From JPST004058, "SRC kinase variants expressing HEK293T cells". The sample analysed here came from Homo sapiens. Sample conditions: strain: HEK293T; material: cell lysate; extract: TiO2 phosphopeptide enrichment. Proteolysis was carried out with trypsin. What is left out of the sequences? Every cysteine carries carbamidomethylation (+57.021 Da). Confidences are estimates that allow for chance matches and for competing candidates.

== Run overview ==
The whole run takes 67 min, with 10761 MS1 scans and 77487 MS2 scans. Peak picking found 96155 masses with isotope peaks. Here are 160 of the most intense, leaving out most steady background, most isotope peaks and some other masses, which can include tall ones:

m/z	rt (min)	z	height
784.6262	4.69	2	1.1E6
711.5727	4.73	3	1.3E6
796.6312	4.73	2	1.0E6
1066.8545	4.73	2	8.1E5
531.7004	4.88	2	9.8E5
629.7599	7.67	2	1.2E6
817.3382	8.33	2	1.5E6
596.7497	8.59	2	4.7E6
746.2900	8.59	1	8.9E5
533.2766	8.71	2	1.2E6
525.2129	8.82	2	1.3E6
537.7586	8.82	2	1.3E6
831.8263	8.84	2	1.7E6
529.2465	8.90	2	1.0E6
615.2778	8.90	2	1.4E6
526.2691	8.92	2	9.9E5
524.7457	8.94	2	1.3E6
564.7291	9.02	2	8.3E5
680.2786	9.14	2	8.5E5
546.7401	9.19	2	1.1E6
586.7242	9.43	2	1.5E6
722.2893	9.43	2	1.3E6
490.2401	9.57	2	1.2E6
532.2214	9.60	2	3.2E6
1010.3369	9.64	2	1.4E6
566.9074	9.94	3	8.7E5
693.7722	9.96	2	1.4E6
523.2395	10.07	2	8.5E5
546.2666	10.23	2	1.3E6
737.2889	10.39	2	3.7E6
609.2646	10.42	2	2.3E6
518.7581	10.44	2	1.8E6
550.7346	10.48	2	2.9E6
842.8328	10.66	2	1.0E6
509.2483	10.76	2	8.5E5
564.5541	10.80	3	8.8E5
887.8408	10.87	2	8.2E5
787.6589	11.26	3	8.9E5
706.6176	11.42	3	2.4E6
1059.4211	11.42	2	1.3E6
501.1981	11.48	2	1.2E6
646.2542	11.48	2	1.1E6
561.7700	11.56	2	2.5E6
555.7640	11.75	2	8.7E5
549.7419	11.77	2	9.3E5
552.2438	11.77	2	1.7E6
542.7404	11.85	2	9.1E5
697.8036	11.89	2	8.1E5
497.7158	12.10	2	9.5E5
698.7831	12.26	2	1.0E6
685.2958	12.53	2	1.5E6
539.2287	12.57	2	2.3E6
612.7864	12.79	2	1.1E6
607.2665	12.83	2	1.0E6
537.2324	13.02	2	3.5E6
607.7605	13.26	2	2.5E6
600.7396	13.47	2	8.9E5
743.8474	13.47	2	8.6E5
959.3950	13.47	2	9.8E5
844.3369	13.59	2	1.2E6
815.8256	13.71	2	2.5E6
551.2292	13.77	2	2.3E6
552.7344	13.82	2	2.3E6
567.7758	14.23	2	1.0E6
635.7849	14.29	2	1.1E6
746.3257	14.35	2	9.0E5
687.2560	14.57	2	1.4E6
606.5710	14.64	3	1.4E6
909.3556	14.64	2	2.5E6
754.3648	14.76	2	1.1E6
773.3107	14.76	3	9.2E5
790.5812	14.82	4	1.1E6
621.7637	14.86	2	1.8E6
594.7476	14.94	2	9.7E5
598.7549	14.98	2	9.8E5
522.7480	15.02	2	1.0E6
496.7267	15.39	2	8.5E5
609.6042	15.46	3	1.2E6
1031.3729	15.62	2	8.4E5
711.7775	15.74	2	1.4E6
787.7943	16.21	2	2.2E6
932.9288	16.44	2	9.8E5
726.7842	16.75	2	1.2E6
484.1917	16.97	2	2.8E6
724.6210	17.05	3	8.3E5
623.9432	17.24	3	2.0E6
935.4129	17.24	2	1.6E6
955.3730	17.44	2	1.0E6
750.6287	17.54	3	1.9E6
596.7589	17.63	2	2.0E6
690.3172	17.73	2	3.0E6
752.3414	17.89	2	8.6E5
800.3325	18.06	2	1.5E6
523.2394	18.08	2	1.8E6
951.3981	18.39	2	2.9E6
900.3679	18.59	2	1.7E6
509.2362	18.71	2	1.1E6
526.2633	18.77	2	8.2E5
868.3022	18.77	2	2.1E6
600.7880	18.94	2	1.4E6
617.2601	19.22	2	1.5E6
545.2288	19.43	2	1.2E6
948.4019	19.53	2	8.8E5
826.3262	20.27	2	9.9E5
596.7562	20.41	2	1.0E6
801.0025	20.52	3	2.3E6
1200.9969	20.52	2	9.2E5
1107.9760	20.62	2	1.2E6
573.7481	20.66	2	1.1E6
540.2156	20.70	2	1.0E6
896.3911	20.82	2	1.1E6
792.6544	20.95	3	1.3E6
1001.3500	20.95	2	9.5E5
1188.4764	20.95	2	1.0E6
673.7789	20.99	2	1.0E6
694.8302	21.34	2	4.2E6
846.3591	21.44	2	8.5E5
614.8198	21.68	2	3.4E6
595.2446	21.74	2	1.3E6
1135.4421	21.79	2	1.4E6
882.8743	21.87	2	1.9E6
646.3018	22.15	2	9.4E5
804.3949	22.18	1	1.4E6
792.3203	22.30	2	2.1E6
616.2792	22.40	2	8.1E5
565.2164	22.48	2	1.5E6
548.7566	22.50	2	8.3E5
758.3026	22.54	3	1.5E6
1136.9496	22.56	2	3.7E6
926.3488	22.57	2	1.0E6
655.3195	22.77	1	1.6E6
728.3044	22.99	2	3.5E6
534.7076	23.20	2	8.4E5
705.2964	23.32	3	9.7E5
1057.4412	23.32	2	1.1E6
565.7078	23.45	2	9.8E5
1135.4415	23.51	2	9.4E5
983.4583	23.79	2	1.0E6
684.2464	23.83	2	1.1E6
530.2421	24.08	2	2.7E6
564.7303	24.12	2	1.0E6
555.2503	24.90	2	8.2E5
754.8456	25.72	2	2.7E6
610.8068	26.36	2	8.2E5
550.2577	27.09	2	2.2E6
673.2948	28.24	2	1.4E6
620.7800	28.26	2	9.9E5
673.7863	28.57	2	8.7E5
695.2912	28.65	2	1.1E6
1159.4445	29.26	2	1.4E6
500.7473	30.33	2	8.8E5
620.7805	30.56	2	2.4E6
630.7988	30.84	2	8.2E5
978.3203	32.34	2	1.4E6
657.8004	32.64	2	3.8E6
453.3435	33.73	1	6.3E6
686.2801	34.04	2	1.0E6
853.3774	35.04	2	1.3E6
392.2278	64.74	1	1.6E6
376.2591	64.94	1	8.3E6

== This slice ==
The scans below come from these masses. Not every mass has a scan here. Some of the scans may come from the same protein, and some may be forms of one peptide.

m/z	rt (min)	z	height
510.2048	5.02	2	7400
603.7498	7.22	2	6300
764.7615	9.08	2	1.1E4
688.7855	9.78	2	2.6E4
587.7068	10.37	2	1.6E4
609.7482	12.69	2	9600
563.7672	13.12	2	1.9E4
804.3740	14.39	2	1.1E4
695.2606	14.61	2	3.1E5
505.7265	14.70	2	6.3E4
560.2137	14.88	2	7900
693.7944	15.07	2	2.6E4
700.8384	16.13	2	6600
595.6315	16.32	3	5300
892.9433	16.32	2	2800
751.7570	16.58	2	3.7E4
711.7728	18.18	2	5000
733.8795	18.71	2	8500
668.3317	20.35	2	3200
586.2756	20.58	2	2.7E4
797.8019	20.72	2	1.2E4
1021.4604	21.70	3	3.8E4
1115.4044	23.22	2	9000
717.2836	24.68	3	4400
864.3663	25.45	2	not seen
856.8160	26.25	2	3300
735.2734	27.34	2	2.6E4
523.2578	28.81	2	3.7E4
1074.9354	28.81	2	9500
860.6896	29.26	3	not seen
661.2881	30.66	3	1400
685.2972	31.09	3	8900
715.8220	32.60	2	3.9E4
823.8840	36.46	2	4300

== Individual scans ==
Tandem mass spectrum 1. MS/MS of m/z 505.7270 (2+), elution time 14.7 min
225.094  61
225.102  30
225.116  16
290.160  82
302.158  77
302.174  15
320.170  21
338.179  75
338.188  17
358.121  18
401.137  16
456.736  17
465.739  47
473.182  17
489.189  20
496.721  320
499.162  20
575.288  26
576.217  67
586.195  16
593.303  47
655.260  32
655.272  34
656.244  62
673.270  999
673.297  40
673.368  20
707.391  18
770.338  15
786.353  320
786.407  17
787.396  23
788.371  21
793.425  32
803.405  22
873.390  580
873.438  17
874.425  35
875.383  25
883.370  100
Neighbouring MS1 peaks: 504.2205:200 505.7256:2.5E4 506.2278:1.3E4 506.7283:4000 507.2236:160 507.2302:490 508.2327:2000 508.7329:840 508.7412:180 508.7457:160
Annotation: {"489.189": "y3", "576.217": "y4", "673.270": "y5", "786.353": "y6", "873.390": "y7", "225.102": "b2", "338.179": "b3", "593.303": "b6", "655.260": "y5-H2O", "656.244": "y5-NH3", "320.170": "b3-H2O", "575.288": "b6-H2O", "456.736": "precursor-H3PO4++", "496.721": "precursor-H2O++", "499.162": "internal PSAY(ph)"}
Ranked matches: {"HSLPSAY(ph)R": 0.99}

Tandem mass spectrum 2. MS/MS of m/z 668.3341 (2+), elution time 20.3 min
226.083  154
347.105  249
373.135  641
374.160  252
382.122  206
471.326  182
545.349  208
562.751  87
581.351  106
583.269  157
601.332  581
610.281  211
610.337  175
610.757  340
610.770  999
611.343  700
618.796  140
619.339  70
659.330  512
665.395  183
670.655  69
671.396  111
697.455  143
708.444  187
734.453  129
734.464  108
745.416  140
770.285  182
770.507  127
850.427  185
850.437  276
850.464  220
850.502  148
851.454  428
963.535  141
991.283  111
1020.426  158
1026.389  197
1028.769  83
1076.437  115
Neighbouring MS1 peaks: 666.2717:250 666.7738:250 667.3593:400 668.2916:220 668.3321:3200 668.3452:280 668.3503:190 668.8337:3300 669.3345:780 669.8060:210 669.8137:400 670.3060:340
Annotation: {"471.326": "y4", "850.437": "y7", "963.535": "y8", "373.135": "b3", "583.269": "b5", "226.083": "b2-H2O", "619.339": "precursor-H3PO4++", "659.330": "precursor-H2O++"}
Ranked matches: {"ENELPTT(ph)PVKK": 0.60, "ENELPT(ph)TPVKK": 0.30}
The peaks do not settle the modification site.

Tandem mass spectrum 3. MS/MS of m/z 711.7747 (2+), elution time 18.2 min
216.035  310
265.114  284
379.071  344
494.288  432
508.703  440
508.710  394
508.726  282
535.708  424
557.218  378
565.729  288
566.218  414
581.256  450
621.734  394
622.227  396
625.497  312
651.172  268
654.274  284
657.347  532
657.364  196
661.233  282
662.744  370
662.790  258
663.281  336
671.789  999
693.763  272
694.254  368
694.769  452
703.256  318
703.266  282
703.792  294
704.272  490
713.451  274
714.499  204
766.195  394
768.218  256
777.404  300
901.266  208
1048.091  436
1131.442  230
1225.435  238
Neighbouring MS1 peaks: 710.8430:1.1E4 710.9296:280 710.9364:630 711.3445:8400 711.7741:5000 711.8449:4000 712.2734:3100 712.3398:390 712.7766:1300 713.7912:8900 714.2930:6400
Annotation: {"494.288": "y3", "657.347": "y4", "565.729": "y7++", "651.172": "b4", "766.195": "b5", "621.734": "y8-NH3++", "265.114": "a2", "662.790": "precursor-H3PO4++", "703.256": "precursor-NH3++"}
Ranked matches: {"YEDY(ph)DYRYR": 0.95}

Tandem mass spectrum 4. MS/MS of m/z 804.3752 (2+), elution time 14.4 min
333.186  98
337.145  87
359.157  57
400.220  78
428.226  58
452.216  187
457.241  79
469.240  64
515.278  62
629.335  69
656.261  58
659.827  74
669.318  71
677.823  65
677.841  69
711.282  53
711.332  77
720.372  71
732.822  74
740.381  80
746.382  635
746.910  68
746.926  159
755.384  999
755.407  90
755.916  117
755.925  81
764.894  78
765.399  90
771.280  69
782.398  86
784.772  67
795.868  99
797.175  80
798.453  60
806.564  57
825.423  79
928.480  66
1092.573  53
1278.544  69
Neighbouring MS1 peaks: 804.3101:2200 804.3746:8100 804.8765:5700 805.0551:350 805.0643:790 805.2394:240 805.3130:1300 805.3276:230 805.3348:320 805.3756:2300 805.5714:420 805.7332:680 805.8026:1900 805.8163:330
Annotation: {"656.261": "y6", "428.226": "b4", "711.332": "b7", "400.220": "y4-H3PO4", "928.480": "y10-H3PO4", "755.384": "precursor-H3PO4++", "795.868": "precursor-NH3++"}
Ranked matches: {"AAERPGEAAVASS(ph)PSK": 0.50, "AAERPGEAAVASSPS(ph)K": 0.20, "AAERPGEAAVAS(ph)SPSK": 0.05, "anything else": 0.25}
The peaks do not settle the modification site.

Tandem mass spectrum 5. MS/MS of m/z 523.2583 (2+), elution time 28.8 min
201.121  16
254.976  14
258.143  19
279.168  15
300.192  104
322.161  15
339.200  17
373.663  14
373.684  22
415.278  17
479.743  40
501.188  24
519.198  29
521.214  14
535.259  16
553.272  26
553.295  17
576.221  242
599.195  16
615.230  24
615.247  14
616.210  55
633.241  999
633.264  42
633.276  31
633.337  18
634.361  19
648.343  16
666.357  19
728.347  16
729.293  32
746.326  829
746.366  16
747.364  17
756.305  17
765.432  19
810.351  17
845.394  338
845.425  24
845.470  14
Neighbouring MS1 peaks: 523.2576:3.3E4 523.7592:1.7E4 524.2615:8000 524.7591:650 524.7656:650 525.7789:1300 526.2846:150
Annotation: {"519.198": "y3", "576.221": "y4", "633.241": "y5", "746.326": "y6", "373.663": "y6++", "845.394": "y7", "479.743": "y8++", "201.121": "b2", "300.192": "b3", "501.188": "y3-H2O", "615.230": "y5-H2O", "616.210": "y5-NH3", "729.293": "y6-NH3"}
Ranked matches: {"SLVLGGTY(ph)R": 0.99}

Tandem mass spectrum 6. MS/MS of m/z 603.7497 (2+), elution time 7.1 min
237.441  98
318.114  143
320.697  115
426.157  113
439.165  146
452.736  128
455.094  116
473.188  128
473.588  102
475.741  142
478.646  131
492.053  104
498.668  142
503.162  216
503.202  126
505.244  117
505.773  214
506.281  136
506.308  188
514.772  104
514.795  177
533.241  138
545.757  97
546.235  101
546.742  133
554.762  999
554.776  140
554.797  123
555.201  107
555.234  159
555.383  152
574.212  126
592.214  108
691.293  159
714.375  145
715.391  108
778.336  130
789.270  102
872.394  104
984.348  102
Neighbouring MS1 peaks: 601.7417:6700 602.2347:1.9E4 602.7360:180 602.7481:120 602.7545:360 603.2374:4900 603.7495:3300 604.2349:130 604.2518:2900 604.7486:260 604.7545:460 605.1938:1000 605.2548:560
Annotation: {"789.270": "b6", "714.375": "y7-H3PO4", "592.214": "b5-H3PO4", "691.293": "b6-H3PO4", "778.336": "b7-H3PO4", "554.762": "precursor-H3PO4++"}
Ranked matches: {"ARS(ph)QS(ph)VSPSK": 0.85, "anything else": 0.15}

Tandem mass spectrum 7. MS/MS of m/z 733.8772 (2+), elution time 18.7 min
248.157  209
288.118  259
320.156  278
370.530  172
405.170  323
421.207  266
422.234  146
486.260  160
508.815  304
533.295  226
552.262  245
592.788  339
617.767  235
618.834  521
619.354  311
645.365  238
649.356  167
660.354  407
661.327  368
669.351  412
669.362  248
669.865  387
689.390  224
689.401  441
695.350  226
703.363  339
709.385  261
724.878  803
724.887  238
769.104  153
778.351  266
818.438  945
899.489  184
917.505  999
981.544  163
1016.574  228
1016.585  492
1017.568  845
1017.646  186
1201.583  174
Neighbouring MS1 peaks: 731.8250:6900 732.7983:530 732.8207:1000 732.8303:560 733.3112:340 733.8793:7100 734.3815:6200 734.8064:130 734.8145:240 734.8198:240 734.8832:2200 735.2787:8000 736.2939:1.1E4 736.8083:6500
Annotation: {"248.157": "y2", "533.295": "y5", "689.390": "y6", "818.438": "y7", "917.505": "y8", "1016.574": "y9", "618.834": "y11++", "669.362": "y12++", "288.118": "b3", "778.351": "b7", "899.489": "y8-H2O", "660.354": "y12-H2O++", "1201.583": "b11-H2O", "724.878": "precursor-H2O++", "421.207": "internal TGYV", "669.865": "y12++ M+1"}
Ranked matches: {"ETGYVVERPSTTK": 0.99}

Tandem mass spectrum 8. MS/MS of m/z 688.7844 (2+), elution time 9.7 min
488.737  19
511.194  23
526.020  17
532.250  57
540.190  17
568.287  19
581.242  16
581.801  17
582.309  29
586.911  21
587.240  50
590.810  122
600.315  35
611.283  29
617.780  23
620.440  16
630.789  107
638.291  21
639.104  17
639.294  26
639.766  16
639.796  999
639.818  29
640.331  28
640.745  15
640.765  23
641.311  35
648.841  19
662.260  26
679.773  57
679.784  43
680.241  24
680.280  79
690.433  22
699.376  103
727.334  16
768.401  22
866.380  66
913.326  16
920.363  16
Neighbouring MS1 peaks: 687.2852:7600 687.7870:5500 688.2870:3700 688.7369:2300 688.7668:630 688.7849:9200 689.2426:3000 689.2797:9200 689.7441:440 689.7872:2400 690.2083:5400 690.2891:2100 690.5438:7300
Annotation: {"699.376": "y7", "866.380": "y8", "581.242": "y10++", "511.194": "b4", "768.401": "y8-H3PO4", "488.737": "y9-H2O++", "532.250": "y10-H3PO4++", "639.796": "precursor-H3PO4++", "679.784": "precursor-H2O++", "680.280": "precursor-NH3++"}
Ranked matches: {"SQS(ph)KS(ph)PTGTPAR": 0.80, "S(ph)QSKS(ph)PTGTPAR": 0.05, "anything else": 0.15}
The peaks do not settle the modification site.

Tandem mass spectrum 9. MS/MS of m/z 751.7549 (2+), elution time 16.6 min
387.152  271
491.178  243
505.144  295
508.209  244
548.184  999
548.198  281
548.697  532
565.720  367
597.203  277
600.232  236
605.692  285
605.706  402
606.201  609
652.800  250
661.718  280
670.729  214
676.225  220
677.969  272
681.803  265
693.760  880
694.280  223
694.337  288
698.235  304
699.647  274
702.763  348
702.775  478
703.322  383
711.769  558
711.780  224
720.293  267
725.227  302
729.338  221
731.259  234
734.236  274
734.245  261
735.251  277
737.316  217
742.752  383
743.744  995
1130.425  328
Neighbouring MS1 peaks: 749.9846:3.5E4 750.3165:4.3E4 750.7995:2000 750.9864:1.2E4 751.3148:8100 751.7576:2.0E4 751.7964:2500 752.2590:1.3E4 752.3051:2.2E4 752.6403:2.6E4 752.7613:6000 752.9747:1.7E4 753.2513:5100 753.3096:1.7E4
Annotation: {"737.316": "y4", "548.184": "y6++", "605.706": "y7++", "720.293": "y4-NH3", "661.718": "y8-NH3++", "702.763": "precursor-H3PO4++", "742.752": "precursor-H2O++"}
Ranked matches: {"YEDY(ph)DY(ph)RYR": 0.60, "YEDY(ph)DYRY(ph)R": 0.25, "anything else": 0.15}
The peaks do not settle the modification site.

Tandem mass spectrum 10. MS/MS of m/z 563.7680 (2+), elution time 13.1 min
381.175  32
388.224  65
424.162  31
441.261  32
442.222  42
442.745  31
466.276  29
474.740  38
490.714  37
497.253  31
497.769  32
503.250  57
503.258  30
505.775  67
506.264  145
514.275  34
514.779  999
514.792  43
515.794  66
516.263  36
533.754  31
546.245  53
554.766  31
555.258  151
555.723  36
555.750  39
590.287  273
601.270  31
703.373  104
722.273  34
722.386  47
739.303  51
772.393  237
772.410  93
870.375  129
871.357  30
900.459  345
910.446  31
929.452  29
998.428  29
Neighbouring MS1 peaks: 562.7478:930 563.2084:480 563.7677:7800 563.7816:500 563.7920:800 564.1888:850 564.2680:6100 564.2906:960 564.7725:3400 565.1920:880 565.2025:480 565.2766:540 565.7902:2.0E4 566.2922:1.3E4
Annotation: {"388.224": "y3", "503.258": "y4", "590.287": "y5", "703.373": "y6", "870.375": "y7", "998.428": "y8", "424.162": "b3", "739.303": "b6", "772.393": "y7-H3PO4", "900.459": "y8-H3PO4", "490.714": "y8-H2O++", "722.273": "b6-NH3", "514.779": "precursor-H3PO4++", "554.766": "precursor-H2O++", "555.258": "precursor-NH3++"}
Ranked matches: {"KQS(ph)LSDVNR": 0.99}

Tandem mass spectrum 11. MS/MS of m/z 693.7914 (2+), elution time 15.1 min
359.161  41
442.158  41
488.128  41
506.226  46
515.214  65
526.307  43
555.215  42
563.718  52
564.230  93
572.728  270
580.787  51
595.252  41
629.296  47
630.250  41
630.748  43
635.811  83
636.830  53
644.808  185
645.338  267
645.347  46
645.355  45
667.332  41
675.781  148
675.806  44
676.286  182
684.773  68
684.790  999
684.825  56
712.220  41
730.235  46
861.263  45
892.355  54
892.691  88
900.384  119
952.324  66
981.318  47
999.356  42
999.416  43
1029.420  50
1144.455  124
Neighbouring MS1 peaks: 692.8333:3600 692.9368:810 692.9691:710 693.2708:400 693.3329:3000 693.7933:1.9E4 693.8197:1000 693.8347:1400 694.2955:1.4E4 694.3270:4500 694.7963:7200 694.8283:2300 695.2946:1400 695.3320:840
Annotation: {"526.307": "y5", "900.384": "y7", "1029.420": "y8", "515.214": "y8++", "1144.455": "y9", "572.728": "y9++", "730.235": "b5", "861.263": "b6", "563.718": "y9-H2O++", "712.220": "b5-H2O", "644.808": "precursor-H3PO4++", "684.790": "precursor-H2O++"}
Ranked matches: {"ELDEY(ph)MHGGKK": 0.99}

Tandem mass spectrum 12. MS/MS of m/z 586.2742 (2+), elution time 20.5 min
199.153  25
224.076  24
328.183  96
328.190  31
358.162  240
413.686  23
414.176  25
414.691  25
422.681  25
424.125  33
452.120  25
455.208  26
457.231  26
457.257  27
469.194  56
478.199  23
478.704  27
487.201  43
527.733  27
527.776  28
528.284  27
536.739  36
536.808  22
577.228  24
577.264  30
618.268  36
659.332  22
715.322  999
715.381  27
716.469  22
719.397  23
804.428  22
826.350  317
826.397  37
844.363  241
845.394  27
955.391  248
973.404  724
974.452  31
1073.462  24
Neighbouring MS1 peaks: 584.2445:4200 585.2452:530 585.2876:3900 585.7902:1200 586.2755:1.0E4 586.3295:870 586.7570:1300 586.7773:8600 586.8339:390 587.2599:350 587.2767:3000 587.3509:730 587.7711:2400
Annotation: {"618.268": "y4", "715.322": "y5", "358.162": "y5++", "844.363": "y6", "422.681": "y6++", "973.404": "y7", "487.201": "y7++", "536.739": "y8++", "328.190": "b3", "457.231": "b4", "826.350": "y6-H2O", "413.686": "y6-H2O++", "414.176": "y6-NH3++", "955.391": "y7-H2O", "478.199": "y7-H2O++", "527.733": "y8-H2O++", "577.264": "precursor-H2O++", "478.704": "y7-H2O++ M+1"}
Ranked matches: {"VVEEPY(ph)TVR": 0.99}

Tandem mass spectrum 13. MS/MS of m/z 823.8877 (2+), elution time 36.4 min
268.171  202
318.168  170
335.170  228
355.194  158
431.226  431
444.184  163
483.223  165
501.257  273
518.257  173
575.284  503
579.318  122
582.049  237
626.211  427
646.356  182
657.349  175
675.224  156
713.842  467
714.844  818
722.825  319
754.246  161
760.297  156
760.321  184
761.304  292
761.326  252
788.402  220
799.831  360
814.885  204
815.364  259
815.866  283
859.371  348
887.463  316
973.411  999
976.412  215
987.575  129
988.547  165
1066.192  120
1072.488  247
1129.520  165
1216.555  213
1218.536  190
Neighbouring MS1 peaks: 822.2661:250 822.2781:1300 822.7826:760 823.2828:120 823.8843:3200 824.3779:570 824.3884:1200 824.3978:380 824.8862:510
Annotation: {"760.297": "y5", "859.371": "y6", "973.411": "y7", "1072.488": "y8", "1129.520": "y9", "1216.555": "y10", "713.842": "y12++", "431.226": "b4", "518.257": "b5", "575.284": "b6", "788.402": "b8", "887.463": "b9", "814.885": "precursor-H2O++", "815.364": "precursor-NH3++", "815.866": "precursor-NH3++ M+1"}
Ranked matches: {"YGPLSGVNVVY(ph)DQR": 0.99}

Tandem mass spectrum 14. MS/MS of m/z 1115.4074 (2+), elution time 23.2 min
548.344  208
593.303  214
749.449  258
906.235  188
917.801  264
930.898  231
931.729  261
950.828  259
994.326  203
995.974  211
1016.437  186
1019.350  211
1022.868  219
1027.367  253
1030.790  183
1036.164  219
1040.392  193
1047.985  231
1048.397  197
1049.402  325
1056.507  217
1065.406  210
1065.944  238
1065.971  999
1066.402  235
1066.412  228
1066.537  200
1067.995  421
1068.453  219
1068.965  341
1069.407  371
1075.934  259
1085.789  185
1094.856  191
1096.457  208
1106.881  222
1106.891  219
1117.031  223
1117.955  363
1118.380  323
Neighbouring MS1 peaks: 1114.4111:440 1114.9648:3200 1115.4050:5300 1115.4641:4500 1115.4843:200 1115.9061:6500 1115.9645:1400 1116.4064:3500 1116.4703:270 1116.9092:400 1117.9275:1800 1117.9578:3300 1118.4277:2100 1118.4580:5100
Annotation: {"593.303": "y5", "994.326": "y14++", "1066.412": "precursor-H3PO4++", "1106.891": "precursor-NH3++"}
Ranked matches: {"LEY(ph)NY(ph)NS(ph)HNVYIM(ox)ADK": 0.10, "LEYNY(ph)NS(ph)HNVY(ph)IM(ox)ADK": 0.10, "LEY(ph)NYNS(ph)HNVY(ph)IM(ox)ADK": 0.10, "anything else": 0.70}
The peaks do not settle the modification site.

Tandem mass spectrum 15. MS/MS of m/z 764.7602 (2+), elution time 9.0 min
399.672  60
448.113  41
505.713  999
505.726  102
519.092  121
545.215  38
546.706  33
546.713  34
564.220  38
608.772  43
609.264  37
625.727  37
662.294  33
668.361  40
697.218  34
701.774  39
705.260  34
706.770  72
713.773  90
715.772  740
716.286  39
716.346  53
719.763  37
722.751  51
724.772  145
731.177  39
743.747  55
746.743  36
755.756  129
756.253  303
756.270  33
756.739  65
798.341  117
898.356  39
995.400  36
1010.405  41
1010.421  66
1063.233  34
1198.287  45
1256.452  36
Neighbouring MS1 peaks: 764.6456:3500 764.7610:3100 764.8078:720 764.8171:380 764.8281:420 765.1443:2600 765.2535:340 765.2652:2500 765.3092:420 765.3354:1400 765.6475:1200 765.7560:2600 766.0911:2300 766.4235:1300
Annotation: {"798.341": "y5", "399.672": "y5++", "1010.421": "y7", "505.713": "y7++", "519.092": "b3", "731.177": "b5", "1198.287": "b8", "715.772": "precursor-H3PO4++", "755.756": "precursor-H2O++", "756.253": "precursor-NH3++"}
Ranked matches: {"Y(ph)CDPDSY(ph)HRR": 0.80, "Y(ph)CDPDS(ph)YHRR": 0.05}
The peaks do not settle the modification site.

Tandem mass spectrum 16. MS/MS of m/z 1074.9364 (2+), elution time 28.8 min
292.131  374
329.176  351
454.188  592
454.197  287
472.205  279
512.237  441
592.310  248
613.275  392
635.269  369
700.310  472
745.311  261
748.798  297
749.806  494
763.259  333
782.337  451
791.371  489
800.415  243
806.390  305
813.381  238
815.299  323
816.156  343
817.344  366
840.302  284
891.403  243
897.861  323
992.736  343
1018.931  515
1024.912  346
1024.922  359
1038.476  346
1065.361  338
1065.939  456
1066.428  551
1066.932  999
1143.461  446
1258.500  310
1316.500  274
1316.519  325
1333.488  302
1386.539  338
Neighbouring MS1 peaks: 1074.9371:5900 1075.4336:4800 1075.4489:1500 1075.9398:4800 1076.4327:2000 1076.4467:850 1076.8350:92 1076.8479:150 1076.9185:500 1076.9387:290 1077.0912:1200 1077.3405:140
Annotation: {"512.237": "y4", "613.275": "y5", "700.310": "y6", "1143.461": "y9", "1258.500": "y10", "1386.539": "y12", "472.205": "b5", "635.269": "b6", "748.798": "y13-H2O++", "454.197": "b5-H2O", "745.311": "b7-H2O", "817.344": "b8-NH3", "1333.488": "b12-NH3", "1065.939": "precursor-H2O++", "1066.428": "precursor-NH3++", "1066.932": "precursor-NH3++ M+1"}
Ranked matches: {"EGGIDYQAGDTY(ph)VSTSDYK": 0.85, "EGGIDYQAGDT(ph)YVSTSDYK": 0.05}
The peaks do not settle the modification site.

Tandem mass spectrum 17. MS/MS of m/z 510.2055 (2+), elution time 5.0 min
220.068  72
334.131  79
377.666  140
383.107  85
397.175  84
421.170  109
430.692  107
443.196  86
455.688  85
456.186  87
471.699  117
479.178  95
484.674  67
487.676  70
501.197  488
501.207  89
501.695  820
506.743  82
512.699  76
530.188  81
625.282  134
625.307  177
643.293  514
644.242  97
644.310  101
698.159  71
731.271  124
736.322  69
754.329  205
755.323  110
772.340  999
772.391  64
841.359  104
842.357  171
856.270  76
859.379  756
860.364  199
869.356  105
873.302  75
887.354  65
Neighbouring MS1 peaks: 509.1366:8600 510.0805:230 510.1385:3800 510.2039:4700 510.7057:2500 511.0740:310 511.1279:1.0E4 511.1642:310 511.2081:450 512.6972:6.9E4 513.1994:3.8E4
Annotation: {"643.293": "y4", "772.340": "y5", "859.379": "y6", "873.302": "b6", "625.282": "y4-H2O", "754.329": "y5-H2O", "755.323": "y5-NH3", "377.666": "y5-H2O++", "841.359": "y6-H2O", "842.357": "y6-NH3", "856.270": "b6-NH3", "501.197": "precursor-H2O++", "501.695": "precursor-NH3++"}
Ranked matches: {"CSEY(ph)RPK": 0.98}

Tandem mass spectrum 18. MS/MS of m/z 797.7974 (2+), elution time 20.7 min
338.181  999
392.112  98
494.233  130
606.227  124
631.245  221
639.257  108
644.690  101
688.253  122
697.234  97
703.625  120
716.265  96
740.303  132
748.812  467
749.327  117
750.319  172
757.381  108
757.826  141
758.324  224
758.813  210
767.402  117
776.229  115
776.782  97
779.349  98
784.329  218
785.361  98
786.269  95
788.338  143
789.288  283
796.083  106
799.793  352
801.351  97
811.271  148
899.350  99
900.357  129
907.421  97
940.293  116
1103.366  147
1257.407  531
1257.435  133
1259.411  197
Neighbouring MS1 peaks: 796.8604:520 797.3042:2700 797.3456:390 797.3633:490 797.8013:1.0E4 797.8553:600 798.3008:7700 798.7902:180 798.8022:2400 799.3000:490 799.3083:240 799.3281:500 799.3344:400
Annotation: {"338.181": "y2", "811.271": "y5", "1103.366": "y7", "784.329": "b6", "899.350": "b7", "1257.407": "b9", "748.812": "precursor-H3PO4++", "789.288": "precursor-NH3++"}
Ranked matches: {"GYDRYEDY(ph)DYR": 0.99}

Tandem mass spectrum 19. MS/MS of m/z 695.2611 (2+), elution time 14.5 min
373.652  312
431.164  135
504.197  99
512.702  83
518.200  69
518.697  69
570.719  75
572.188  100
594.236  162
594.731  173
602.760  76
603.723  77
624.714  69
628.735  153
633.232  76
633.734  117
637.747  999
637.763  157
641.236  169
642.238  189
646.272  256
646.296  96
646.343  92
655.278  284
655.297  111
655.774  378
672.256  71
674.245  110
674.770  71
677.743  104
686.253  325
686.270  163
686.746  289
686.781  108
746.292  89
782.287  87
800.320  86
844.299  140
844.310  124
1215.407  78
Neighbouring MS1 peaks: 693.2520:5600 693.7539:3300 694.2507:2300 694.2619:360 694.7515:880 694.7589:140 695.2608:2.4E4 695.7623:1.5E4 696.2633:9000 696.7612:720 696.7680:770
Annotation: {"746.292": "y5", "373.652": "y5++", "431.164": "y6++", "512.702": "y7++", "594.236": "y8++", "637.747": "y9++", "800.320": "b6", "1215.407": "b9", "572.188": "y4-H2O", "844.299": "y6-NH3", "628.735": "y9-H2O++", "646.272": "precursor-H3PO4++", "686.253": "precursor-H2O++", "686.746": "precursor-NH3++"}
Ranked matches: {"DSYYDRGY(ph)DR": 0.99}

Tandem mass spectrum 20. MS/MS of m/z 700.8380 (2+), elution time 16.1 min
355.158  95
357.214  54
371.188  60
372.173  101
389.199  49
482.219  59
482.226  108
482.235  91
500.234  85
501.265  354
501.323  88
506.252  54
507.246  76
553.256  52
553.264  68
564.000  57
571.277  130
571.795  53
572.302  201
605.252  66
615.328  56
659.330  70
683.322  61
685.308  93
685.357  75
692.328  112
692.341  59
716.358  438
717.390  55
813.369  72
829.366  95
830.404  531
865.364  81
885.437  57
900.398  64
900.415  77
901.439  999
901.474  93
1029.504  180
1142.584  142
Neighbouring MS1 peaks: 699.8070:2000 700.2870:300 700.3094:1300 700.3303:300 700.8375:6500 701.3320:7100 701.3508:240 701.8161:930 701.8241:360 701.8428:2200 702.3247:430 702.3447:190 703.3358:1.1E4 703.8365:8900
Annotation: {"501.265": "y5", "572.302": "y6", "659.330": "y7", "716.358": "y8", "830.404": "y9", "901.439": "y10", "1029.504": "y11", "1142.584": "y12", "571.795": "y12++", "372.173": "b3", "500.234": "b4", "571.277": "b5", "685.308": "b6", "829.366": "b8", "900.398": "b9", "813.369": "y9-NH3", "506.252": "y11-H2O++", "482.226": "b4-H2O", "553.264": "b5-H2O", "692.328": "precursor-NH3++", "355.158": "internal PAAD", "371.188": "internal ELQ"}
Ranked matches: {"EELQANGSAPAADK": 0.99}

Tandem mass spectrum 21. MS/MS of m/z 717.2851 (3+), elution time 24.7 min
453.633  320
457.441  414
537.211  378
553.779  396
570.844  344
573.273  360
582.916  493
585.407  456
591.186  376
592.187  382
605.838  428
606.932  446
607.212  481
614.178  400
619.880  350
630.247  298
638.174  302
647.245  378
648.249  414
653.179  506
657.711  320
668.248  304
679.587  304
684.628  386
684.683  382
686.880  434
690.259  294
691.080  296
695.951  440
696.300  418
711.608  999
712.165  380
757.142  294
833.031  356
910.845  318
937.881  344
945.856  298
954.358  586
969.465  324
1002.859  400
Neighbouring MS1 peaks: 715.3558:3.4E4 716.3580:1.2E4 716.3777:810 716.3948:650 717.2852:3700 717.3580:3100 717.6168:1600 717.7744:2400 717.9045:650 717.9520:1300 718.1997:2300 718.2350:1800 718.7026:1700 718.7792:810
Annotation: {"969.465": "y8", "553.779": "y9++", "954.358": "y14++", "679.587": "y15+++", "591.186": "b8++", "945.856": "y14-NH3++", "684.628": "precursor-H3PO4+++", "695.951": "precursor-CH4SO+++", "711.608": "precursor-NH3+++"}
Ranked matches: {"LEY(ph)NY(ph)NSHNVYIM(ox)ADK": 0.55, "anything else": 0.45}

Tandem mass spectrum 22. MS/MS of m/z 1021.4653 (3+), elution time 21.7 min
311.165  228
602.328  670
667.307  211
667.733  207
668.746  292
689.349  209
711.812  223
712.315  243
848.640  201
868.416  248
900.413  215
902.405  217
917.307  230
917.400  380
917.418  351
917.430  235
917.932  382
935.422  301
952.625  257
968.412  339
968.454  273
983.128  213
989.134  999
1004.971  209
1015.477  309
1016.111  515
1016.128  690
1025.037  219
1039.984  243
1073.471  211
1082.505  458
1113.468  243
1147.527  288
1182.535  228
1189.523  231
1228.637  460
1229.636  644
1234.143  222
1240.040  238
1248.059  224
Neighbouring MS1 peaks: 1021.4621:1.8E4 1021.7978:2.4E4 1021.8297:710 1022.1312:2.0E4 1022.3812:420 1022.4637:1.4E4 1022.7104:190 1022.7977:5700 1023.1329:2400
Annotation: {"968.412": "y10", "711.812": "y16++", "1189.523": "y26++", "935.422": "y30+++", "900.413": "b9", "1147.527": "b25++", "1073.471": "y23-NH3++", "667.307": "b6-H2O", "712.315": "y16++ M+1"}
Ranked matches: {"EELQANGSAPAADKEEPAAAGSGAAS(ph)PSAAEK": 0.50, "EELQANGSAPAADKEEPAAAGS(ph)GAASPSAAEK": 0.05, "anything else": 0.45}
The peaks do not settle the modification site.

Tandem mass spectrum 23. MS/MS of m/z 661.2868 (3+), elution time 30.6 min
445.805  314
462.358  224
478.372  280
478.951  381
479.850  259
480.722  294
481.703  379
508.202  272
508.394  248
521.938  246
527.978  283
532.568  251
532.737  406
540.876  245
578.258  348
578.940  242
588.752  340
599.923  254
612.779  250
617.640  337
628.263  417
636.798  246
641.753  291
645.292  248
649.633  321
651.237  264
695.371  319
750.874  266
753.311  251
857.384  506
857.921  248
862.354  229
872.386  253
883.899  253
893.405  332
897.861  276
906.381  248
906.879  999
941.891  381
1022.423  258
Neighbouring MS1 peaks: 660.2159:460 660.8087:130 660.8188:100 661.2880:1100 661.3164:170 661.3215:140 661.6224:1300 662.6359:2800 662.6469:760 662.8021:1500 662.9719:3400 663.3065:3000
Annotation: {"578.258": "y5", "1022.423": "y9", "636.798": "y11++", "906.381": "y16++", "941.891": "y17++", "628.263": "y17+++", "480.722": "b9++", "588.752": "b11++", "645.292": "b12++", "857.384": "y16-H3PO4++", "897.861": "y16-NH3++"}
Ranked matches: {"VASGS(ph)DLHLTDIDSDSNR": 0.60, "VAS(ph)GSDLHLTDIDSDSNR": 0.20, "VASGSDLHLT(ph)DIDSDSNR": 0.05}
The peaks do not settle the modification site.

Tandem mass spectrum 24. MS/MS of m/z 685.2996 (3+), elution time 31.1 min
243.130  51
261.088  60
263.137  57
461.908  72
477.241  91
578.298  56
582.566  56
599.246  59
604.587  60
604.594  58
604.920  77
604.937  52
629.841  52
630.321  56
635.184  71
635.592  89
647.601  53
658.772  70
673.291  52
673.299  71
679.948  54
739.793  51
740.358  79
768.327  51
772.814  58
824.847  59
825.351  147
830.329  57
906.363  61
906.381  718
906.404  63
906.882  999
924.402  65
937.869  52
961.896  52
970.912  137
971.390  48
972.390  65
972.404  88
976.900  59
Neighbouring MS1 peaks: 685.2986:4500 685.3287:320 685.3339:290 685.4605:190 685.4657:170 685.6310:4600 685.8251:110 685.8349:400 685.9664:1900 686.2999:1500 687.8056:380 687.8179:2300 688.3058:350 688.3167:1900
Annotation: {"740.358": "y6", "477.241": "y8++", "824.847": "y13++", "906.381": "y14++", "604.587": "y14+++", "970.912": "y15++", "647.601": "y15+++", "243.130": "b2", "961.896": "y15-H2O++", "635.184": "internal YNY(ph)N", "604.920": "y14+++ M+1", "906.882": "y14++ M+1"}
Ranked matches: {"LEYNY(ph)NSHNVYIMADK": 0.70, "LEY(ph)NYNSHNVYIMADK": 0.05, "anything else": 0.25}
The peaks do not settle the modification site.

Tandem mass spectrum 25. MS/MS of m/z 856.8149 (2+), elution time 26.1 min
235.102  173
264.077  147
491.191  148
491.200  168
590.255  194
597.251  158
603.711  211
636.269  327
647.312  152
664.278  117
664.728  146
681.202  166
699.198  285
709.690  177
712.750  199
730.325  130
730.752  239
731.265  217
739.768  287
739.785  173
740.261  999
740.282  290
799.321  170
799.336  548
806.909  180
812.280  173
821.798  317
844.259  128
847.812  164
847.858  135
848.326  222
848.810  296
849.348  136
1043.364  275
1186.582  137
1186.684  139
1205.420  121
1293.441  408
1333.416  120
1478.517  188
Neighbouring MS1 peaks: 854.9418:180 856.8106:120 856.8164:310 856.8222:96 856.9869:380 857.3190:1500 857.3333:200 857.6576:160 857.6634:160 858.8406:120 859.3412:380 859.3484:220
Annotation: {"636.269": "y6", "799.336": "y7", "1205.420": "y9", "1478.517": "y12", "739.768": "y12++", "730.752": "y12-H2O++", "731.265": "y12-NH3++", "812.280": "y13-H2O++", "847.812": "precursor-H2O++"}
Ranked matches: {"AYADSY(ph)YYEDGGMK": 0.30, "AYADSYY(ph)YEDGGMK": 0.25, "AYADS(ph)YYYEDGGMK": 0.10, "anything else": 0.35}
The peaks do not settle the modification site.

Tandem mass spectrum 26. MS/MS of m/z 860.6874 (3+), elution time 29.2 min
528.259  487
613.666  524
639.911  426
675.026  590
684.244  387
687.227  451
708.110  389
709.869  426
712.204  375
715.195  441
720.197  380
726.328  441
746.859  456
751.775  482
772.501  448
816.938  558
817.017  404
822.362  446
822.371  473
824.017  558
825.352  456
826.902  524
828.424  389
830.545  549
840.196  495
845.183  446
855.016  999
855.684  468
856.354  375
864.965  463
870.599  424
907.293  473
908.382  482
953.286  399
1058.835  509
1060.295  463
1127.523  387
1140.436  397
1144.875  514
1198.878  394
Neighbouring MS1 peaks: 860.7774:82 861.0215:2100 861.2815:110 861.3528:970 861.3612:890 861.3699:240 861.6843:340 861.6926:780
Annotation: none made
Ranked matches: no confident match

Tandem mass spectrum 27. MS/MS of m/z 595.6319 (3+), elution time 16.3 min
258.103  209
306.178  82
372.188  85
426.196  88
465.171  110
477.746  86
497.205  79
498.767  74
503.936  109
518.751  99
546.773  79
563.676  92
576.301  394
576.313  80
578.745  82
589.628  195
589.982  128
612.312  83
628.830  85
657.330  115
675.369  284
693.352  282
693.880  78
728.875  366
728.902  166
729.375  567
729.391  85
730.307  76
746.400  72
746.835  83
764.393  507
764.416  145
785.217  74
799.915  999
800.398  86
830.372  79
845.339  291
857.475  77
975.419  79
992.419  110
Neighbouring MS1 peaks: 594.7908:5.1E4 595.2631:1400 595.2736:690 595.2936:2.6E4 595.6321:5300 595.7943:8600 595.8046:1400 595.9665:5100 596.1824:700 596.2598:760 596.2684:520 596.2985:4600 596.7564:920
Annotation: {"576.301": "y6", "675.369": "y7", "746.400": "y8", "628.830": "y13++", "693.352": "y14++", "728.875": "y15++", "764.393": "y16++", "799.915": "y17++", "258.103": "b3", "729.375": "y8-NH3", "589.628": "precursor-H2O+++", "426.196": "internal PGEAA"}
Ranked matches: {"GEAAAERPGEAAVASSPSK": 0.90}

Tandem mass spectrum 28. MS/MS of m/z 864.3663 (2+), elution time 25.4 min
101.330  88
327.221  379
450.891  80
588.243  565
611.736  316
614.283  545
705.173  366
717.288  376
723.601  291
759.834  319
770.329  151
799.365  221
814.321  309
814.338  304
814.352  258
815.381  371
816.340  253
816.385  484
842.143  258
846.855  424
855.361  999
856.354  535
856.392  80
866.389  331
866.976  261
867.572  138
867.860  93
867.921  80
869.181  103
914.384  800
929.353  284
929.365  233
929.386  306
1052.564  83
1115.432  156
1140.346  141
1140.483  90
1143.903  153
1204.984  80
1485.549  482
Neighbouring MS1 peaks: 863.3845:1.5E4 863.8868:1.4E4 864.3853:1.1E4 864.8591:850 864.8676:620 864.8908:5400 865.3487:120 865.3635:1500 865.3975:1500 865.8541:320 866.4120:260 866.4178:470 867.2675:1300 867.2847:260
Annotation: {"588.243": "y4", "717.288": "y5", "814.338": "y6", "929.365": "y7", "1115.432": "y8", "799.365": "b6", "914.384": "b7", "1140.483": "b9", "1485.549": "y11-NH3", "815.381": "precursor-H3PO4++", "855.361": "precursor-H2O++"}
Ranked matches: {"PKEEEWDPEY(ph)TPK": 0.55, "anything else": 0.45}

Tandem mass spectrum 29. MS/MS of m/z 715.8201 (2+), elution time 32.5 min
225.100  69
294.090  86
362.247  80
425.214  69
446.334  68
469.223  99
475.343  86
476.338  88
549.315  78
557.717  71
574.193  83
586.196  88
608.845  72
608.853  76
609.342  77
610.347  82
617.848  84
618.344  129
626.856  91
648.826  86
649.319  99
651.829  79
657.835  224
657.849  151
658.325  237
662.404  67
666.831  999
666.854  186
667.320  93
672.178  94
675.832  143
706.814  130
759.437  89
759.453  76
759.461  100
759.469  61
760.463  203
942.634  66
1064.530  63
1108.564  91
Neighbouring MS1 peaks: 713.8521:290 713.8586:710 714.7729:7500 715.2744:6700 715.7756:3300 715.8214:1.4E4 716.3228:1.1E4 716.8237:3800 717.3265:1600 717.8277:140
Annotation: {"662.404": "y6", "759.461": "y7", "225.100": "b2", "672.178": "b5", "1108.564": "y10-H3PO4", "574.193": "b5-H3PO4", "666.831": "precursor-H3PO4++", "706.814": "precursor-H2O++"}
Ranked matches: {"HSS(ph)IS(ph)PSTLTLK": 0.85, "anything else": 0.15}

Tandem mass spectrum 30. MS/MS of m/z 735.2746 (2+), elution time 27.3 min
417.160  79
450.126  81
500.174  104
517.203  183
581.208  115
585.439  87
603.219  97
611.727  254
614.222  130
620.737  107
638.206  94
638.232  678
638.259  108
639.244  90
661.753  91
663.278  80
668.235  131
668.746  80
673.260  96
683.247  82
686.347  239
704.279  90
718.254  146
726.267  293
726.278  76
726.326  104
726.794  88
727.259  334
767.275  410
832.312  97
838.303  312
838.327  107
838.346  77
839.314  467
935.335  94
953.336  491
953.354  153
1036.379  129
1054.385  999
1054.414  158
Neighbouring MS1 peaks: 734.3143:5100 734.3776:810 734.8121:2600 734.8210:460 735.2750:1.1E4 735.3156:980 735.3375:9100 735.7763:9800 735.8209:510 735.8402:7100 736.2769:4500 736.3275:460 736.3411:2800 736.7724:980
Annotation: {"581.208": "y3", "638.232": "y4", "767.275": "y5", "838.303": "y6", "953.336": "y7", "1054.385": "y8", "620.737": "y9++", "517.203": "b4", "832.312": "b7", "935.335": "y7-H2O", "1036.379": "y8-H2O", "611.727": "y9-H2O++", "668.746": "y10-H2O++", "500.174": "b4-NH3", "614.222": "b5-H2O", "726.267": "precursor-H2O++", "417.160": "internal TDAE"}
Ranked matches: {"DNWTDAEGY(ph)YR": 0.70, "DNWTDAEGYY(ph)R": 0.30}
The peaks do not settle the modification site.

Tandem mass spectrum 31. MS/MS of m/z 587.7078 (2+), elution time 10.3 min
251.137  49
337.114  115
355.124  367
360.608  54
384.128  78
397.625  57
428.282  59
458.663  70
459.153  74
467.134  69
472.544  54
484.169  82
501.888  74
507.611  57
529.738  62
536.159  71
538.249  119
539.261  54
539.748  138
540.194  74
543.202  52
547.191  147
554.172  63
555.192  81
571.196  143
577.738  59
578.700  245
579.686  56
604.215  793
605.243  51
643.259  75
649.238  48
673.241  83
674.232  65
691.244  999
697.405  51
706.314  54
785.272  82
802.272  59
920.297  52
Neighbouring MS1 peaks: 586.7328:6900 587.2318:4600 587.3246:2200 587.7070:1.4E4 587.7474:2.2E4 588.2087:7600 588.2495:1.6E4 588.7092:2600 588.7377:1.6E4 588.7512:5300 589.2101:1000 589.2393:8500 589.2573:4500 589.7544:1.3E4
Annotation: {"547.191": "y3", "604.215": "y4", "691.244": "y5", "355.124": "b3", "484.169": "b4", "571.196": "b5", "673.241": "y5-H2O", "802.272": "y6-H2O", "458.663": "y7-H2O++", "459.153": "y7-NH3++", "337.114": "b3-H2O", "467.134": "b4-NH3", "554.172": "b5-NH3", "543.202": "a5", "578.700": "precursor-H2O++"}
Ranked matches: {"(pyro)-QENESGY(ph)ER": 0.99}

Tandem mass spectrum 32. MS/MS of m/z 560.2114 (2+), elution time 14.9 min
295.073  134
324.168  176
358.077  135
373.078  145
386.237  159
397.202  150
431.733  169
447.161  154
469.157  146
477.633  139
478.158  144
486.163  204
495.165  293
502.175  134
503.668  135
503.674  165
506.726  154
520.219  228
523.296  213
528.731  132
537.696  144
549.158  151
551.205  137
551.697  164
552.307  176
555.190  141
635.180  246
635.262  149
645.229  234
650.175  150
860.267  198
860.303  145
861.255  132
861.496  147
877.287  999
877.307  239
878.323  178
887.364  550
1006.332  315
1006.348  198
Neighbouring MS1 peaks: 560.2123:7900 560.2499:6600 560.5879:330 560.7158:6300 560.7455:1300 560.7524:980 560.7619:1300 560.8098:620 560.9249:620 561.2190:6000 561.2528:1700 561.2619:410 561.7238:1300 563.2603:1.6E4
Annotation: {"520.219": "y4", "877.287": "y6", "1006.332": "y7", "503.668": "y7++", "486.163": "b3", "877.307": "b6", "860.267": "y6-NH3", "551.205": "precursor-H2O++", "551.697": "precursor-NH3++"}
Ranked matches: {"LEY(ph)NYNSH": 0.98}

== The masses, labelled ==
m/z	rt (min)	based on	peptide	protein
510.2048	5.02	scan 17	CSEY(ph)RPK	HMGB1 (or a close relative)
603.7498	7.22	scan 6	ARS(ph)QS(ph)VSPSK	SFSWAP
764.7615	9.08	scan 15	Y(ph)CDPDSY(ph)HRR (site uncertain)	U2AF2
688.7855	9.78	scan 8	SQS(ph)KS(ph)PTGTPAR (site uncertain)	TRA2A
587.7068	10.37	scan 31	(pyro)-QENESGY(ph)ER	HNRNPUL1
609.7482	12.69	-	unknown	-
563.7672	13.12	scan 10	KQS(ph)LSDVNR	PAPOLG
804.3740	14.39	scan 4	AAERPGEAAVASS(ph)PSK (uncertain)	MARCKS, if the peptide is right
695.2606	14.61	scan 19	DSYYDRGY(ph)DR	TRA2A
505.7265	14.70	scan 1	HSLPSAY(ph)R	SFSWAP
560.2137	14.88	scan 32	LEY(ph)NYNSH	GFP
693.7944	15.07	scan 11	ELDEY(ph)MHGGKK	PHAX
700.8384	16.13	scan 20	EELQANGSAPAADK	MARCKS
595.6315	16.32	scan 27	GEAAAERPGEAAVASSPSK	MARCKS
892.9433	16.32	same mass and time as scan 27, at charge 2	GEAAAERPGEAAVASSPSK	MARCKS
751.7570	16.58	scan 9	YEDY(ph)DY(ph)RYR (site uncertain)	TRA2A
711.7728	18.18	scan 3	YEDY(ph)DYRYR	TRA2A
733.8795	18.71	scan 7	ETGYVVERPSTTK	BCLAF1
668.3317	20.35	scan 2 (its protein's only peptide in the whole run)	ENELPTT(ph)PVKK (site uncertain)	DEAF1 (rests on one peptide)
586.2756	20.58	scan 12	VVEEPY(ph)TVR	CLUH
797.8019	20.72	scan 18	GYDRYEDY(ph)DYR	TRA2A
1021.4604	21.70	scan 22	EELQANGSAPAADKEEPAAAGSGAAS(ph)PSAAEK (uncertain)	MARCKS, if the peptide is right
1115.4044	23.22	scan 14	LEY(ph)NY(ph)NS(ph)HNVYIM(ox)ADK (only a guess)	GFP, if the peptide is right
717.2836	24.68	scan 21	LEY(ph)NY(ph)NSHNVYIM(ox)ADK (uncertain)	GFP, if the peptide is right
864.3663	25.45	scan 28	PKEEEWDPEY(ph)TPK (uncertain)	BCLAF1, if the peptide is right
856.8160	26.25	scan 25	AYADSY(ph)YYEDGGMK (only a guess)	CCDC50, if the peptide is right
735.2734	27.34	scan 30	DNWTDAEGY(ph)YR (site uncertain)	PRP4K
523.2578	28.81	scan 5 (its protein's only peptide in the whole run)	SLVLGGTY(ph)R	FBXL12 (rests on one peptide)
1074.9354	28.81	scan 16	EGGIDYQAGDTY(ph)VSTSDYK (site uncertain)	CDK13
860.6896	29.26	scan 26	unknown	-
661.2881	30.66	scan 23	VASGS(ph)DLHLTDIDSDSNR (site uncertain)	MYO18A
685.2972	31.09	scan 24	LEYNY(ph)NSHNVYIMADK (uncertain)	GFP, if the peptide is right
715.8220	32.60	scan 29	HSS(ph)IS(ph)PSTLTLK	CDK13
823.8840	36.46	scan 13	YGPLSGVNVVY(ph)DQR	TRA2A

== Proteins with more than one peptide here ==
- Scans 1 and 6: 2 peptides of Splicing factor, suppressor of white-apricot homolog (SFSWAP, Q12872). These scans cover residues 790-797 and 864-873 of its 951 residues.
- Scans 3, 8, 9, 13, 18 and 19: 5 peptides of Transformer-2 protein homolog alpha (TRA2A, Q13595). These scans cover residues 16-27, 142-155 and 235-257 of its 282 residues.
- Scans 16 and 29: 2 peptides of Cyclin-dependent kinase 13 (CDK13, Q14004). These scans cover residues 435-446 and 1318-1336 of its 1512 residues.
- Scans 20 and 27: 2 peptides of Myristoylated alanine-rich C-kinase substrate (MARCKS, P29966). These scans cover residues 12-30 and 56-69 of its 332 residues. Scans 4 and 22 may belong here too.